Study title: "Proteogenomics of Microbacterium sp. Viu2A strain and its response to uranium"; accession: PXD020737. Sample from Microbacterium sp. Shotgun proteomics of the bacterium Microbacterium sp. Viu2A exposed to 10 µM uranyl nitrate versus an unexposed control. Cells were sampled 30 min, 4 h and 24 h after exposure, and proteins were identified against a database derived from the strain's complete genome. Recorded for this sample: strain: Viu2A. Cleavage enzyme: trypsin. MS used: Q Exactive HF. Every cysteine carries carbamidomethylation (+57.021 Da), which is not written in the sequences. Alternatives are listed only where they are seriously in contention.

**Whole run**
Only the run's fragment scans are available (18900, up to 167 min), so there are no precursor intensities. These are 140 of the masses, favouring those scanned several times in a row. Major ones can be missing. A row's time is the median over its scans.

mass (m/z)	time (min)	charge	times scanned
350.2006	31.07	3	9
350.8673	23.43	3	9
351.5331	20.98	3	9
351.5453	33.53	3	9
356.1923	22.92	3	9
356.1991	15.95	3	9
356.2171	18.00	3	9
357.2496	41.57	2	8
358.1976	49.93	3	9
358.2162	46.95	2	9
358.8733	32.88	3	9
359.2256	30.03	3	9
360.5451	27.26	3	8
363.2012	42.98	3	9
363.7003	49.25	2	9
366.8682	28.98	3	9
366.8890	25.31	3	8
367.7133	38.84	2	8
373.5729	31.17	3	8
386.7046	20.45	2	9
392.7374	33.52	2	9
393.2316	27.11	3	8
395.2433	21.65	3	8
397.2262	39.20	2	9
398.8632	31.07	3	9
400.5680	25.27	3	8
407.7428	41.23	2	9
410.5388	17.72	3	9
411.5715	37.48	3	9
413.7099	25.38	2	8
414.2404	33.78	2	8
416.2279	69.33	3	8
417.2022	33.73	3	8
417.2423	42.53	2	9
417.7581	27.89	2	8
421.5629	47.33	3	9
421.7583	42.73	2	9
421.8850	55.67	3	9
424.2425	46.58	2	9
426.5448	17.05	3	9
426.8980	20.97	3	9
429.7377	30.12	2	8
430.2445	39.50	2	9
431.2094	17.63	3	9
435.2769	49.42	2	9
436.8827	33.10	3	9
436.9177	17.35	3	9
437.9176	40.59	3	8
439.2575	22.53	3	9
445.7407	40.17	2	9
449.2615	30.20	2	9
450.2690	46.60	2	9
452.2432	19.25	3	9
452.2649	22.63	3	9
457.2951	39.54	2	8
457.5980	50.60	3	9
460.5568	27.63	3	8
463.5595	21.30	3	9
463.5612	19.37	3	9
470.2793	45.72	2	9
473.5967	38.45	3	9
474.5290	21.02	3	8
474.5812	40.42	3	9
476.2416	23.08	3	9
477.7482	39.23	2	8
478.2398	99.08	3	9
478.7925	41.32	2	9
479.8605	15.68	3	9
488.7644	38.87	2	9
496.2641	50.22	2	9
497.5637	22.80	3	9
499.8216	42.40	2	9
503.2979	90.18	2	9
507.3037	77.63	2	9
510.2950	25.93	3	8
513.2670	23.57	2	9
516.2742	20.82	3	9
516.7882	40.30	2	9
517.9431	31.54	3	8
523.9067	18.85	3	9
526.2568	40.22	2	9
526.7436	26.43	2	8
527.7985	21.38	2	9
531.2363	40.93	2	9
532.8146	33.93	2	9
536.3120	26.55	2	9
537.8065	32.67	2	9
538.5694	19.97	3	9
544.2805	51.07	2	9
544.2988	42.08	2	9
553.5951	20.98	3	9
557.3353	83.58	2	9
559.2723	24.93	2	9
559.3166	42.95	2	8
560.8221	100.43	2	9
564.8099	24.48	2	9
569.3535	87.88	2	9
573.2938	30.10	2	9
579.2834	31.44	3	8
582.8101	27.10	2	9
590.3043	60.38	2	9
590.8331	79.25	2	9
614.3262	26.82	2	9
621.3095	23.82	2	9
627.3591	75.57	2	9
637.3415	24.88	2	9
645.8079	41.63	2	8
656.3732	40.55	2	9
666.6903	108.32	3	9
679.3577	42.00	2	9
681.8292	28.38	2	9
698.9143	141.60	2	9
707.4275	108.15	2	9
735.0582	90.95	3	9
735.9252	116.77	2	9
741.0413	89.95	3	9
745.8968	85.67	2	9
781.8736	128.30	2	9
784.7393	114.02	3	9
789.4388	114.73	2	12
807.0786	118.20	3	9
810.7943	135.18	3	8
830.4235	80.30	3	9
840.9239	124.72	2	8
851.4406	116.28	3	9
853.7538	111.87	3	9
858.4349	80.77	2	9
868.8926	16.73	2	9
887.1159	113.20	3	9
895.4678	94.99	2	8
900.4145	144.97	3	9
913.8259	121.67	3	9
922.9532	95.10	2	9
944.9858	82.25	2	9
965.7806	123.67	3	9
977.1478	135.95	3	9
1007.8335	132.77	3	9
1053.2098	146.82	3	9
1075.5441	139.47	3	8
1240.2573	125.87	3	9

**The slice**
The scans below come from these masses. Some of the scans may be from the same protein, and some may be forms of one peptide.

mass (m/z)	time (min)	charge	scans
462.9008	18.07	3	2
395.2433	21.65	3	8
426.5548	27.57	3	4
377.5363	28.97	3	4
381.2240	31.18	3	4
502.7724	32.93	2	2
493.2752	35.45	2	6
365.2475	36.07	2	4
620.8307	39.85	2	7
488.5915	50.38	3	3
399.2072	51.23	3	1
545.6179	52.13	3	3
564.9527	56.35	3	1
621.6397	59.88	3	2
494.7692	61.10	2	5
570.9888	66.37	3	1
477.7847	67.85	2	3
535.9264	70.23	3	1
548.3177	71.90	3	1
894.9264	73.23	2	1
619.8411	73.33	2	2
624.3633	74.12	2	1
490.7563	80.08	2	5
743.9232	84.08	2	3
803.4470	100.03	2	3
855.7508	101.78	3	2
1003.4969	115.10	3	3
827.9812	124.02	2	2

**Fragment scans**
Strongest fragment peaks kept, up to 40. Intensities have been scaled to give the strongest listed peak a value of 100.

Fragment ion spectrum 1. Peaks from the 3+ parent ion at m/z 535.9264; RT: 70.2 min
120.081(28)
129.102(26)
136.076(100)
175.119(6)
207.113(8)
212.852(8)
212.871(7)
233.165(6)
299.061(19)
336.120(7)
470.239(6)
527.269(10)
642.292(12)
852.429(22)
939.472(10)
Candidate: GDYAFLSPIDHTNR - good, 90%
Explained peaks:
y1 175.119
y4 527.269
y5 642.292
y7 852.429
y8 939.472
y8^2 470.239
b3 336.120
imm. F 120.081
imm. Y 136.076

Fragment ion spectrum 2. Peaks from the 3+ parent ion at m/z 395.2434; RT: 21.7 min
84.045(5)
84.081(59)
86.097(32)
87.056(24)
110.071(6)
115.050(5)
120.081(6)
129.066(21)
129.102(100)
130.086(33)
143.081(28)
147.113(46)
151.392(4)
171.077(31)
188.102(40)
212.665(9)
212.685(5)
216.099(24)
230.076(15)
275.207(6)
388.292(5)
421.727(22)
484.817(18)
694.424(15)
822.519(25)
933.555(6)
Candidate: NTPDRLVLKK - good, 90%
Explained peaks:
y1 147.113
y2 275.207
y3 388.292
y8^2 484.817
b2 216.099
y1-H2O 129.102
y1-NH3 130.086
a1 87.056
a2 188.102
PDRLVL internal 694.424
imm. K-NH3 84.081
imm. L/I 86.097

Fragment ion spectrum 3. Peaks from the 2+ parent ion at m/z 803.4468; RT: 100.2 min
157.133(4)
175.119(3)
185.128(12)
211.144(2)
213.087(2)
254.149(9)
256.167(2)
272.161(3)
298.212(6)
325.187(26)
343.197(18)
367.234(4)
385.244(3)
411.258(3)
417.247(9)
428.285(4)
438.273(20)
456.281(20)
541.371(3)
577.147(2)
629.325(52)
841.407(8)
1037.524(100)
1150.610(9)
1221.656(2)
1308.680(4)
Candidate: ALLSAIPVPDPDIER - firm, 99%
Explained peaks:
y1 175.119
y3 417.247
y5 629.325
y7 841.407
y9 1037.524
y10 1150.610
y11 1221.656
y12 1308.680
b2 185.128
b3 298.212
b4 385.244
b5 456.281
b4-H2O 367.234
b5-H2O 438.273
a2 157.133
a5 428.285
IP internal 211.144
PD internal 213.087
LSA-H2O internal 254.149
LSA internal 272.161

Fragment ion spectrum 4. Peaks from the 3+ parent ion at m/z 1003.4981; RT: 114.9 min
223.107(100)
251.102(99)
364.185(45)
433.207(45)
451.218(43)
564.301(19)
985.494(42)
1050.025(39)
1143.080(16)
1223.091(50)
Candidate: SYLSLCSVEGGMEIEELAVERPEALAR - good, 90%
Explained peaks:
y18^2 985.494
y19^2 1050.025
y21^2 1143.080
y22^2 1223.091
b2 251.102
b3 364.185
b4 451.218
b5 564.301
b4-H2O 433.207
a2 223.107

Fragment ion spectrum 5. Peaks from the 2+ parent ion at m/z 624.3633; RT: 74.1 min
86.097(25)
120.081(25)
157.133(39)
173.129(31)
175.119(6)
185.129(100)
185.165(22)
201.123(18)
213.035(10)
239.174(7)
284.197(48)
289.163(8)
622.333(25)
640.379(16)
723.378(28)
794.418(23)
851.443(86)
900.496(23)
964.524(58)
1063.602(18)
Candidate: ALVLGATGYIGGR - tentative, 45%; else ALVLGATGYLGGR - tentative, 45%
The sequence fits with Ile and with Leu.
Explained peaks (first sequence):
y1 175.119
y3 289.163
y6 622.333
y7 723.378
y8 794.418
y9 851.443
y10 964.524
y11 1063.602
b2 185.129
b3 284.197
a2 157.133
imm. L/I 86.097

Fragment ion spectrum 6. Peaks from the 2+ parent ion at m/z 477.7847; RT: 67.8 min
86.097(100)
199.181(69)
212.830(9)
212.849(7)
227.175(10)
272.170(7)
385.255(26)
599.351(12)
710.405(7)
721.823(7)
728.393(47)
Candidate: IIEVDLPR - firm, 99%
Explained peaks:
y2 272.170
y3 385.255
y5 599.351
y6 728.393
b2 227.175
a2 199.181
imm. L/I 86.097

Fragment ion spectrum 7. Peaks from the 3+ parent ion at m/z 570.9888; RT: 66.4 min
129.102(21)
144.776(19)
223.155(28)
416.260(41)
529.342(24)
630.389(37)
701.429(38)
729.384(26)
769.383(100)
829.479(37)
Candidate: ERIPASDLGAATIAVAR - good, 90%
Explained peaks:
y4 416.260
y5 529.342
y6 630.389
y7 701.429
y9 829.479
b7 769.383

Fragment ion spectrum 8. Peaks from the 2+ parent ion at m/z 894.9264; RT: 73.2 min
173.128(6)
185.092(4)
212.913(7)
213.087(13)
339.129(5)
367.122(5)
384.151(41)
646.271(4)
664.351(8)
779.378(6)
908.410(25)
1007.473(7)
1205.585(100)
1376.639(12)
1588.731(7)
Candidate: VTPDGNPTVEDVMSATR - good, 90%
Explained peaks:
y6 664.351
y7 779.378
y8 908.410
y9 1007.473
y11 1205.585
y13 1376.639
y15 1588.731
a2 173.128
PD-CO internal 185.092
PD internal 213.087
PDGN internal 384.151

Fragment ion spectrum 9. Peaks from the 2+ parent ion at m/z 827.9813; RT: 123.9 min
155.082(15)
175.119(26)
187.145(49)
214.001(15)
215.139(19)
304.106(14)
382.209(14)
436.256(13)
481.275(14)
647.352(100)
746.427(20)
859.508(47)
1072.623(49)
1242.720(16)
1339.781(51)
Candidate: TLTPGLNVLVPFIDR - firm, 99%
Explained peaks:
y1 175.119
y5 647.352
y6 746.427
y7 859.508
y9 1072.623
y11 1242.720
y12 1339.781
b2 215.139
a2 187.145
PG internal 155.082
PGLN internal 382.209
PGLNV internal 481.275

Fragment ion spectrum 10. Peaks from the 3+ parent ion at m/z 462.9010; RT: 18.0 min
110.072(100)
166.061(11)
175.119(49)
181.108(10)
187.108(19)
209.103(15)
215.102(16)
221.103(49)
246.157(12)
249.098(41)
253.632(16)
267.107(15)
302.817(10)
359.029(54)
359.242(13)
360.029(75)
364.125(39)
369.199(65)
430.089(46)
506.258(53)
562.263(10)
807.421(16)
Candidate: EHDVVTSLHGHR - good, 90%
Explained peaks:
y1 175.119
y3 369.199
y4 506.258
y4^2 253.632
y7 807.421
b2 267.107
b2-H2O 249.098
b3-H2O 364.125
b5-H2O 562.263
DV-CO internal 187.108
DV internal 215.102
imm. H 110.072

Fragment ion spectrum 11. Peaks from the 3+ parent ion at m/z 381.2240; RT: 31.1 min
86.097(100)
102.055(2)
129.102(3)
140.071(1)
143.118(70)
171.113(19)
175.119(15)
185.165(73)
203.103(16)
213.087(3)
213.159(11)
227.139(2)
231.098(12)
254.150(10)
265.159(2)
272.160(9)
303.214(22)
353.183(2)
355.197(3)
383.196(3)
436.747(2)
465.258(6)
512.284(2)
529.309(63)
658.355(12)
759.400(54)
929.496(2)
Candidate: LVGITEPEKR - firm, 99%
Explained peaks:
y1 175.119
y2 303.214
y4 529.309
y4^2 265.159
y5 658.355
y6 759.400
y7^2 436.747
y8 929.496
y8^2 465.258
b2 213.159
y4-NH3 512.284
a2 185.165
GI-CO internal 143.118
GI internal 171.113
TE-CO internal 203.103
TE-H2O internal 213.087
TE internal 231.098
GIT-H2O internal 254.150
GIT internal 272.160
PEK internal 355.197
imm. L/I 86.097
imm. E 102.055

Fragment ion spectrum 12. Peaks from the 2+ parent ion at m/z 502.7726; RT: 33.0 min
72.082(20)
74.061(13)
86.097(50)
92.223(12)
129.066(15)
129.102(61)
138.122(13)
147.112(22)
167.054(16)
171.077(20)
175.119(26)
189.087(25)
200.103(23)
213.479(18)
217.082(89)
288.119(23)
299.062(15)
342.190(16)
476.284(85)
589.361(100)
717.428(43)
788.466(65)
Candidate: TDAQLSTIR - firm, 99%
Explained peaks:
y1 175.119
y4 476.284
y5 589.361
y6 717.428
y7 788.466
b2 217.082
b3 288.119
a1 74.061
a2 189.087
AQ internal 200.103
imm. L/I 86.097

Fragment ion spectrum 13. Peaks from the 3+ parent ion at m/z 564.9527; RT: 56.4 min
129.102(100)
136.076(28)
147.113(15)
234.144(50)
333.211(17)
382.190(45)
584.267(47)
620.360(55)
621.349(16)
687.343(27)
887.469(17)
Candidate: MIHMAPYTQSSIVSK - good, 90%
Explained peaks:
y1 147.113
y2 234.144
y3 333.211
y6 620.360
b3 382.190
b5 584.267
y1-H2O 129.102
imm. Y 136.076

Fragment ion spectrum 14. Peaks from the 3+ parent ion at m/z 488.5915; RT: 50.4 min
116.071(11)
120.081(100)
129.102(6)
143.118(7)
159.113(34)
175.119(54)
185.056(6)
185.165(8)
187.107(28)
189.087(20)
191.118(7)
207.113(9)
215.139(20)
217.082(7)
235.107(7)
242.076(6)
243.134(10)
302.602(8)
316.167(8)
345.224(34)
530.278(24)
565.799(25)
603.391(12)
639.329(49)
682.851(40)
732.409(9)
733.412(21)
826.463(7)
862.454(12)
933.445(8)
Candidate: VSFASEAGRVDAVR - good, 90%
Explained peaks:
y1 175.119
y3 345.224
y10^2 530.278
y11^2 565.799
y12^2 639.329
y13^2 682.851
b2 187.107
b3-H2O 316.167
a2 159.113
SE-CO internal 189.087
SF-CO internal 207.113
SE internal 217.082
SF internal 235.107
imm. F 120.081

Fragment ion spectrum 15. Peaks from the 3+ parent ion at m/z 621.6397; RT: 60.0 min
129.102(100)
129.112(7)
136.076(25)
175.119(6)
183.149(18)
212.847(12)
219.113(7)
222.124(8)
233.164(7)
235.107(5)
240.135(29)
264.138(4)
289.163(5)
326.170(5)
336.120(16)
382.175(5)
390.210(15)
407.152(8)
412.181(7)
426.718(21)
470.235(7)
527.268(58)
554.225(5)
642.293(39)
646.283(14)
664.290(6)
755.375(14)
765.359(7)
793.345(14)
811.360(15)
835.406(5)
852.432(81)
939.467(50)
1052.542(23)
Relative to scan 1, the neutral mass is about 257.14 Da heavier. The peaks in common include that scan's y1, y4, y5, y7, y8 and y8^2.
Candidate: EKGDYAFLSPIDHTNR - firm, 99%
Explained peaks:
y1 175.119
y2 289.163
y3 390.210
y4 527.268
y4^2 264.138
y5 642.293
y6 755.375
y7 852.432
y7^2 426.718
y8 939.467
y8^2 470.235
y9 1052.542
b6 664.290
b7 811.360
y7-NH3 835.406
b2-H2O 240.135
b4-H2O 412.181
b6-H2O 646.283
b7-H2O 793.345
AF internal 219.113
YA internal 235.107
PID internal 326.170
GDY internal 336.120
YAF internal 382.175
GDYA internal 407.152
imm. R 129.112
imm. Y 136.076

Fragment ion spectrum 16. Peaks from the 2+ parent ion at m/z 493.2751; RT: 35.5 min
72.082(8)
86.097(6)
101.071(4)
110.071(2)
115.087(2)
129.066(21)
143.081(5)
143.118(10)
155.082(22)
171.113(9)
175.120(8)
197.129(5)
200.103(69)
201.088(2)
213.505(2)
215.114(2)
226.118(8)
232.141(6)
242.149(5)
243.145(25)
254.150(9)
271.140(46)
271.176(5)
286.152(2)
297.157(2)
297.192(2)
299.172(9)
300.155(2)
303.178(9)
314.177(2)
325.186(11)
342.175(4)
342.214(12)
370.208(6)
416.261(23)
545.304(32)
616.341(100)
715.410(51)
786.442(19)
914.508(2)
Candidate: AGAAVAEIAGR - firm, 99%
Explained peaks:
y1 175.120
y2 232.141
y3 303.178
y4 416.261
y5 545.304
y6 616.341
y7 715.410
y8 786.442
y10 914.508
b2 129.066
b3 200.103
b4 271.140
b5 370.208
y2-NH3 215.114
y3-NH3 286.152
a2 101.071
a4 243.145
a5 342.214
AA-CO internal 115.087
AA internal 143.081
AV-CO internal 143.118
AV internal 171.113
AE internal 201.088
AAV internal 242.149
GAAV internal 299.172
VAE internal 300.155
imm. V 72.082
imm. L/I 86.097

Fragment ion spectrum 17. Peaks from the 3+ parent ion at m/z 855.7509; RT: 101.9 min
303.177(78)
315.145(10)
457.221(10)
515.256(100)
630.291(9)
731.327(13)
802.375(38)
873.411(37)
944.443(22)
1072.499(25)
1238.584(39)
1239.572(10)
Candidate: AGWAAEANPEIAGIAAGAAAATDPDQR - good, 90%
Explained peaks:
y2 303.177
y4 515.256
y5 630.291
y6 731.327
y7 802.375
y8 873.411
y9 944.443
y11 1072.499
b3 315.145
b5 457.221
b13 1238.584

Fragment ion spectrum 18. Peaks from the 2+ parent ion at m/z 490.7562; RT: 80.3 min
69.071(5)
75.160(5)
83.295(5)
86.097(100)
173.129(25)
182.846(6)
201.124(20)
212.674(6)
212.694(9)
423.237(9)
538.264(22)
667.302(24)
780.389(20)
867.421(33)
Candidate: ISLEDFTR - firm, 99%
Explained peaks:
y3 423.237
y4 538.264
y5 667.302
y6 780.389
y7 867.421
b2 201.124
a2 173.129
imm. L/I 86.097

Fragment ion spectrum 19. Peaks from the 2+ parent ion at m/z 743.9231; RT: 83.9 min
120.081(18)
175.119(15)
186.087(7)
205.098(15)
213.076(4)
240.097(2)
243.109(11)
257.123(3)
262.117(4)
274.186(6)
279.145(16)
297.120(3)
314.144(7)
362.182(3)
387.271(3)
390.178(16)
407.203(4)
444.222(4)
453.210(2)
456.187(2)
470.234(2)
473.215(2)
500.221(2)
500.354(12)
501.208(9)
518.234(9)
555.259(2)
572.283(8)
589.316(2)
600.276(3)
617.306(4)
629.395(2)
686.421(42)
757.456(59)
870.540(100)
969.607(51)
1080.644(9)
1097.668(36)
Candidate: FGGQQVLAGEIIVR - firm, 99%
Explained peaks:
y1 175.119
y2 274.186
y3 387.271
y4 500.354
y5 629.395
y6 686.421
y7 757.456
y8 870.540
y9 969.607
y10 1097.668
b2 205.098
b3 262.117
b4 390.178
b5 518.234
b6 617.306
y10-NH3 1080.644
b5-H2O 500.221
b5-NH3 501.208
b6-NH3 600.276
a4 362.182
GQ internal 186.087
GGQ internal 243.109
QQ internal 257.123
GQQ internal 314.144
imm. F 120.081

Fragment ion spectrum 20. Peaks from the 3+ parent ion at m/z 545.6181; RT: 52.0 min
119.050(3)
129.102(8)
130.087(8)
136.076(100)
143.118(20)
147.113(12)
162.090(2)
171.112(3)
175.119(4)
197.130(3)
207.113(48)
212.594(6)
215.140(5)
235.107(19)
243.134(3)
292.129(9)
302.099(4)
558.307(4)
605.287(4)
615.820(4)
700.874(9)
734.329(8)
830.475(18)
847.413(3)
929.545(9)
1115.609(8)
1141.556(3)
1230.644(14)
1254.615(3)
Candidate: YAGIDGEVPRTESLK - firm, 99%
Explained peaks:
y1 147.113
y7 830.475
y8 929.545
y10 1115.609
y10^2 558.307
y11 1230.644
y11^2 615.820
y13^2 700.874
b2 235.107
b3 292.129
y1-H2O 129.102
y1-NH3 130.087
b11-H2O 1141.556
a2 207.113
GI-CO internal 143.118
GI internal 171.112
VP internal 197.130
DGE internal 302.099
imm. Y 136.076

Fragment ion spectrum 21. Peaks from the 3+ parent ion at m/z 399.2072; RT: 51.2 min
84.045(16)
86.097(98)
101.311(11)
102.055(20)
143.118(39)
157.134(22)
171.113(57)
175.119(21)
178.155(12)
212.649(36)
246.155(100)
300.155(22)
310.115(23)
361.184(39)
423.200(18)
Candidate: GHDILAEVDAR - firm, 99%
Explained peaks:
y1 175.119
y2 246.155
y3 361.184
b3 310.115
b4 423.200
AEV internal 300.155
imm. E-H2O 84.045
imm. L/I 86.097
imm. E 102.055

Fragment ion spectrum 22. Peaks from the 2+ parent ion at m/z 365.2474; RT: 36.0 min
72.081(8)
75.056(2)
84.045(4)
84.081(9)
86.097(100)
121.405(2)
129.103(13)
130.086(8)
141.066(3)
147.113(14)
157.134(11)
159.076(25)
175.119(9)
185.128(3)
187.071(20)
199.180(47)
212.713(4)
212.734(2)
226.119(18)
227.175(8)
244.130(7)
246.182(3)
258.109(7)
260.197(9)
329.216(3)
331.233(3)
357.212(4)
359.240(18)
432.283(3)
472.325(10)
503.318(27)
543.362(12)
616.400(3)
Candidate: LIATAIK - firm, 99%
Explained peaks:
y1 147.113
y2 260.197
y3 331.233
y4 432.283
y5 503.318
y6 616.400
b2 227.175
y1-H2O 129.103
y1-NH3 130.086
a2 199.180
IA-CO internal 157.134
IA internal 185.128
ATA-H2O internal 226.119
ATA internal 244.130
IATA internal 357.212
imm. K-NH3 84.081
imm. L/I 86.097
Probable co-eluting peptide: DAAIAIR [z=2] - y1 175.119, b2 187.071, b3 258.109, y3 359.240, y4 472.325, y5 543.362

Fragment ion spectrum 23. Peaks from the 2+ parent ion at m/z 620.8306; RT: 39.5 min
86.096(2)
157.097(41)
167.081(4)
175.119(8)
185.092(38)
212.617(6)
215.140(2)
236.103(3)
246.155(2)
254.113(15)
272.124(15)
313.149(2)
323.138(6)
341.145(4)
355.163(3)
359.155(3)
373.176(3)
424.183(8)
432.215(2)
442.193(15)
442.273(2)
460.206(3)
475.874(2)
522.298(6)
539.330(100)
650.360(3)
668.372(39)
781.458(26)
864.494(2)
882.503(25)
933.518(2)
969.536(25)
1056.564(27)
Candidate: SPSSTIEPPVAR - firm, 99%
Explained peaks:
y1 175.119
y2 246.155
y4 442.273
y5 539.330
y6 668.372
y7 781.458
y8 882.503
y9 969.536
y10 1056.564
b2 185.092
b3 272.124
b4 359.155
b5 460.206
y5-NH3 522.298
y6-H2O 650.360
y8-H2O 864.494
b2-H2O 167.081
b3-H2O 254.113
b4-H2O 341.145
b5-H2O 442.193
a2 157.097
TI internal 215.140
imm. L/I 86.096

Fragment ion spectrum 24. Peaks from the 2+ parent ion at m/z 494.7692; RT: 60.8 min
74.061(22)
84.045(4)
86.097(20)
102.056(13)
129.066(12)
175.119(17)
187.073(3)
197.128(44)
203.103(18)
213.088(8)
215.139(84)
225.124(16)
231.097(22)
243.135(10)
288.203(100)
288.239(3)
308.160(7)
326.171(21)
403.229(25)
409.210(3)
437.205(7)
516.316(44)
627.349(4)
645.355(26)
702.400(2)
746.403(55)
Candidate: EITELDLR - firm, 99%
Explained peaks:
y1 175.119
y2 288.203
y3 403.229
y4 516.316
y5 645.355
y6 746.403
b2 243.135
y5-H2O 627.349
b2-H2O 225.124
b3-H2O 326.171
a1 102.056
a2 215.139
TE-CO internal 203.103
TE-H2O internal 213.088
TE internal 231.097
imm. T 74.061
imm. E-H2O 84.045
imm. L/I 86.097

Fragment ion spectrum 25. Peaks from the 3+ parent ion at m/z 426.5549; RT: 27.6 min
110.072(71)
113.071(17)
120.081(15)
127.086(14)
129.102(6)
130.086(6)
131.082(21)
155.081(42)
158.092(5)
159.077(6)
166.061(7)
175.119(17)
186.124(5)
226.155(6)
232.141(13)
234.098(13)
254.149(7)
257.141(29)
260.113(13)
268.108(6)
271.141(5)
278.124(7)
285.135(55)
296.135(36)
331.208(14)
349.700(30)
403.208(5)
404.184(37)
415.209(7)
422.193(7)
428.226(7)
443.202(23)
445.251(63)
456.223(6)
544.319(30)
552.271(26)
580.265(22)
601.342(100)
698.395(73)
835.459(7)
Candidate: GTHFHPGVNVGR - firm, 99%
Explained peaks:
y1 175.119
y2 232.141
y3 331.208
y4 445.251
y5 544.319
y6 601.342
y7 698.395
y7^2 349.700
y8 835.459
b2 159.077
b3 296.135
b4 443.202
b5 580.265
b11^2 552.271
y1-NH3 158.092
y4-NH3 428.226
b3-H2O 278.124
a2 131.082
a4 415.209
PG-CO internal 127.086
PG internal 155.081
PGV internal 254.149
HF-CO internal 257.141
GVN internal 271.141
HF internal 285.135
HFH internal 422.193
imm. H 110.072
imm. F 120.081

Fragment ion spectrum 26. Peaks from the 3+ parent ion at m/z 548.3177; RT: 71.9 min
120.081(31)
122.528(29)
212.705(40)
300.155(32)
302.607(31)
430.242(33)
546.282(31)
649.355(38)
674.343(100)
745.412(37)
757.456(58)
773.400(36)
Against scan 19, this peptide measures about 156.10 Da heavier. Shared peaks include that scan's y7. Moved by the same mass: scan 19's b4 to 546.282 (b5 here), b5 to 674.343 (b6 here), b6 to 773.400 (b7 here).
Candidate: RFGGQQVLAGEIIVR - good, 90%
Explained peaks:
y7 757.456
b5 546.282
b6 674.343
b7 773.400
a7 745.412
GEI internal 300.155
imm. F 120.081

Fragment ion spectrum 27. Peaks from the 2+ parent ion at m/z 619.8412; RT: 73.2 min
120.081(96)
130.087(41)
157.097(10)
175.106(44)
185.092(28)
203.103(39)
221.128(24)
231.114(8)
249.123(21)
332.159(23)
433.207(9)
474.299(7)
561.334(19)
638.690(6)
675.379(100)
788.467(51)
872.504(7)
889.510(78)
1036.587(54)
Candidate: TTFTLNSSVLR - firm, 99%
Explained peaks:
y4 474.299
y5 561.334
y6 675.379
y7 788.467
y8 889.510
y9 1036.587
b2 203.103
b2-H2O 185.092
b3-H2O 332.159
b4-H2O 433.207
a2 175.106
TF-CO internal 221.128
TF-H2O internal 231.114
TF internal 249.123
imm. F 120.081

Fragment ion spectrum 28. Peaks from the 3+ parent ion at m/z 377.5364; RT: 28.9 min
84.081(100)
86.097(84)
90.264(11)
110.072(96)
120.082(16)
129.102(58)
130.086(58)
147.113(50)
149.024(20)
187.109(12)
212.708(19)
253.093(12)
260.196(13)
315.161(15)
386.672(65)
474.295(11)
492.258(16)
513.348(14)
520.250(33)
Candidate: SREFHDVLK - firm, 99%
Explained peaks:
y1 147.113
y2 260.196
y4 474.295
b4 520.250
b6^2 386.672
y1-H2O 129.102
y1-NH3 130.086
a4 492.258
HD internal 253.093
imm. K-NH3 84.081
imm. L/I 86.097
imm. H 110.072
imm. F 120.082

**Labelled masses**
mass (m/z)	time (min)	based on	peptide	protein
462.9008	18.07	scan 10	EHDVVTSLHGHR	Glyceraldehyde-3-phosphate dehydrogenase (A0AAD3ZZN4)
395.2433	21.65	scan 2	NTPDRLVLKK	rpmG
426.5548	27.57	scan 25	GTHFHPGVNVGR	rpmA
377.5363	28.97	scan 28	SREFHDVLK	aspA
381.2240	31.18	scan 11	LVGITEPEKR	ABC transporter ATP-binding protein (A0ACD4BAC0)
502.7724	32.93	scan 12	TDAQLSTIR	ABC transporter ATP-binding protein (A0ACD4BAC0)
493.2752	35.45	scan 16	AGAAVAEIAGR	Succinate-semialdehyde dehydrogenase (A0A4Y4B152)
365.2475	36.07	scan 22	LIATAIK	rpsR
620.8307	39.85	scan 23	SPSSTIEPPVAR	infB
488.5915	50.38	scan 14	VSFASEAGRVDAVR	ABC transporter ATP-binding protein (A0ACD4BAC0)
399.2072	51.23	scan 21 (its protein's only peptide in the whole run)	GHDILAEVDAR	Uncharacterized protein (A0ACD4BAF7) (rests on one peptide)
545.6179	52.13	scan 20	YAGIDGEVPRTESLK	gpm
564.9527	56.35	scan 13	MIHMAPYTQSSIVSK	Fe-S cluster assembly protein SufB (A0A4Y4BBX2)
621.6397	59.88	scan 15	EKGDYAFLSPIDHTNR	aspA
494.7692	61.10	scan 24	EITELDLR	aspA
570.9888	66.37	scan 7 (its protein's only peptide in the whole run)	ERIPASDLGAATIAVAR	L-glutamate gamma-semialdehyde dehydrogenase (A0A4Y4B6J0) (rests on one peptide)
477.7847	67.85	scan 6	IIEVDLPR	Isopeptide-forming domain-containing fimbrial protein (A0ACD4B607)
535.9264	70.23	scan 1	GDYAFLSPIDHTNR	aspA
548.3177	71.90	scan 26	RFGGQQVLAGEIIVR	rpmA
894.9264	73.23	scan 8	VTPDGNPTVEDVMSATR	gatA
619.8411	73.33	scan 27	TTFTLNSSVLR	Isopeptide-forming domain-containing fimbrial protein (A0ACD4B607)
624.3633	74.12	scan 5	ALVLGATGYIGGR (I or L uncertain)	SDR family oxidoreductase (A0AAD3X0M5)
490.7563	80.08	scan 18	ISLEDFTR	infB
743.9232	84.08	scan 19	FGGQQVLAGEIIVR	rpmA
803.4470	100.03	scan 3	ALLSAIPVPDPDIER	ABC transporter ATP-binding protein (A0ACD4BAC0)
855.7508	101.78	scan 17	AGWAAEANPEIAGIAAGAAAATDPDQR	ABC transporter substrate-binding protein (A0AAJ5VB64)
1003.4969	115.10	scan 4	SYLSLCSVEGGMEIEELAVERPEALAR	sucC
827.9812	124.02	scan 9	TLTPGLNVLVPFIDR	SPFH/Band 7/PHB domain protein (A0ACD4BBE4)

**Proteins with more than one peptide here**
- Scans 1, 15, 24 and 28: 4 peptides of Aspartate ammonia-lyase (aspA, A0A4Y4B858, Microbacterium maritypicum). These scans cover residues 128-143, 181-189 and 258-265 of its 486 residues.
- Scans 3, 11, 12 and 14: 4 peptides of ABC transporter ATP-binding protein (NMQ05_07825, A0ACD4BAC0, Microbacterium maritypicum). These scans cover residues 12-25, 79-87, 137-146 and 609-623 of its 642 residues.
- Scans 6 and 27: 2 peptides of Isopeptide-forming domain-containing fimbrial protein (NMQ05_00730, A0ACD4B607, Microbacterium maritypicum). These scans cover residues 108-118 and 243-250 of its 1698 residues.
- Scans 18 and 23: 2 peptides of Translation initiation factor IF-2 (infB, A0AAD4A005, Microbacterium maritypicum). These scans cover residues 34-45 and 701-708 of its 919 residues.
- Scans 19, 25 and 26: 3 peptides of 50S ribosomal protein L27 (rpmA, A0ACD4B9R4, Microbacterium maritypicum). These scans cover residues 25-39 and 42-53 of its 85 residues.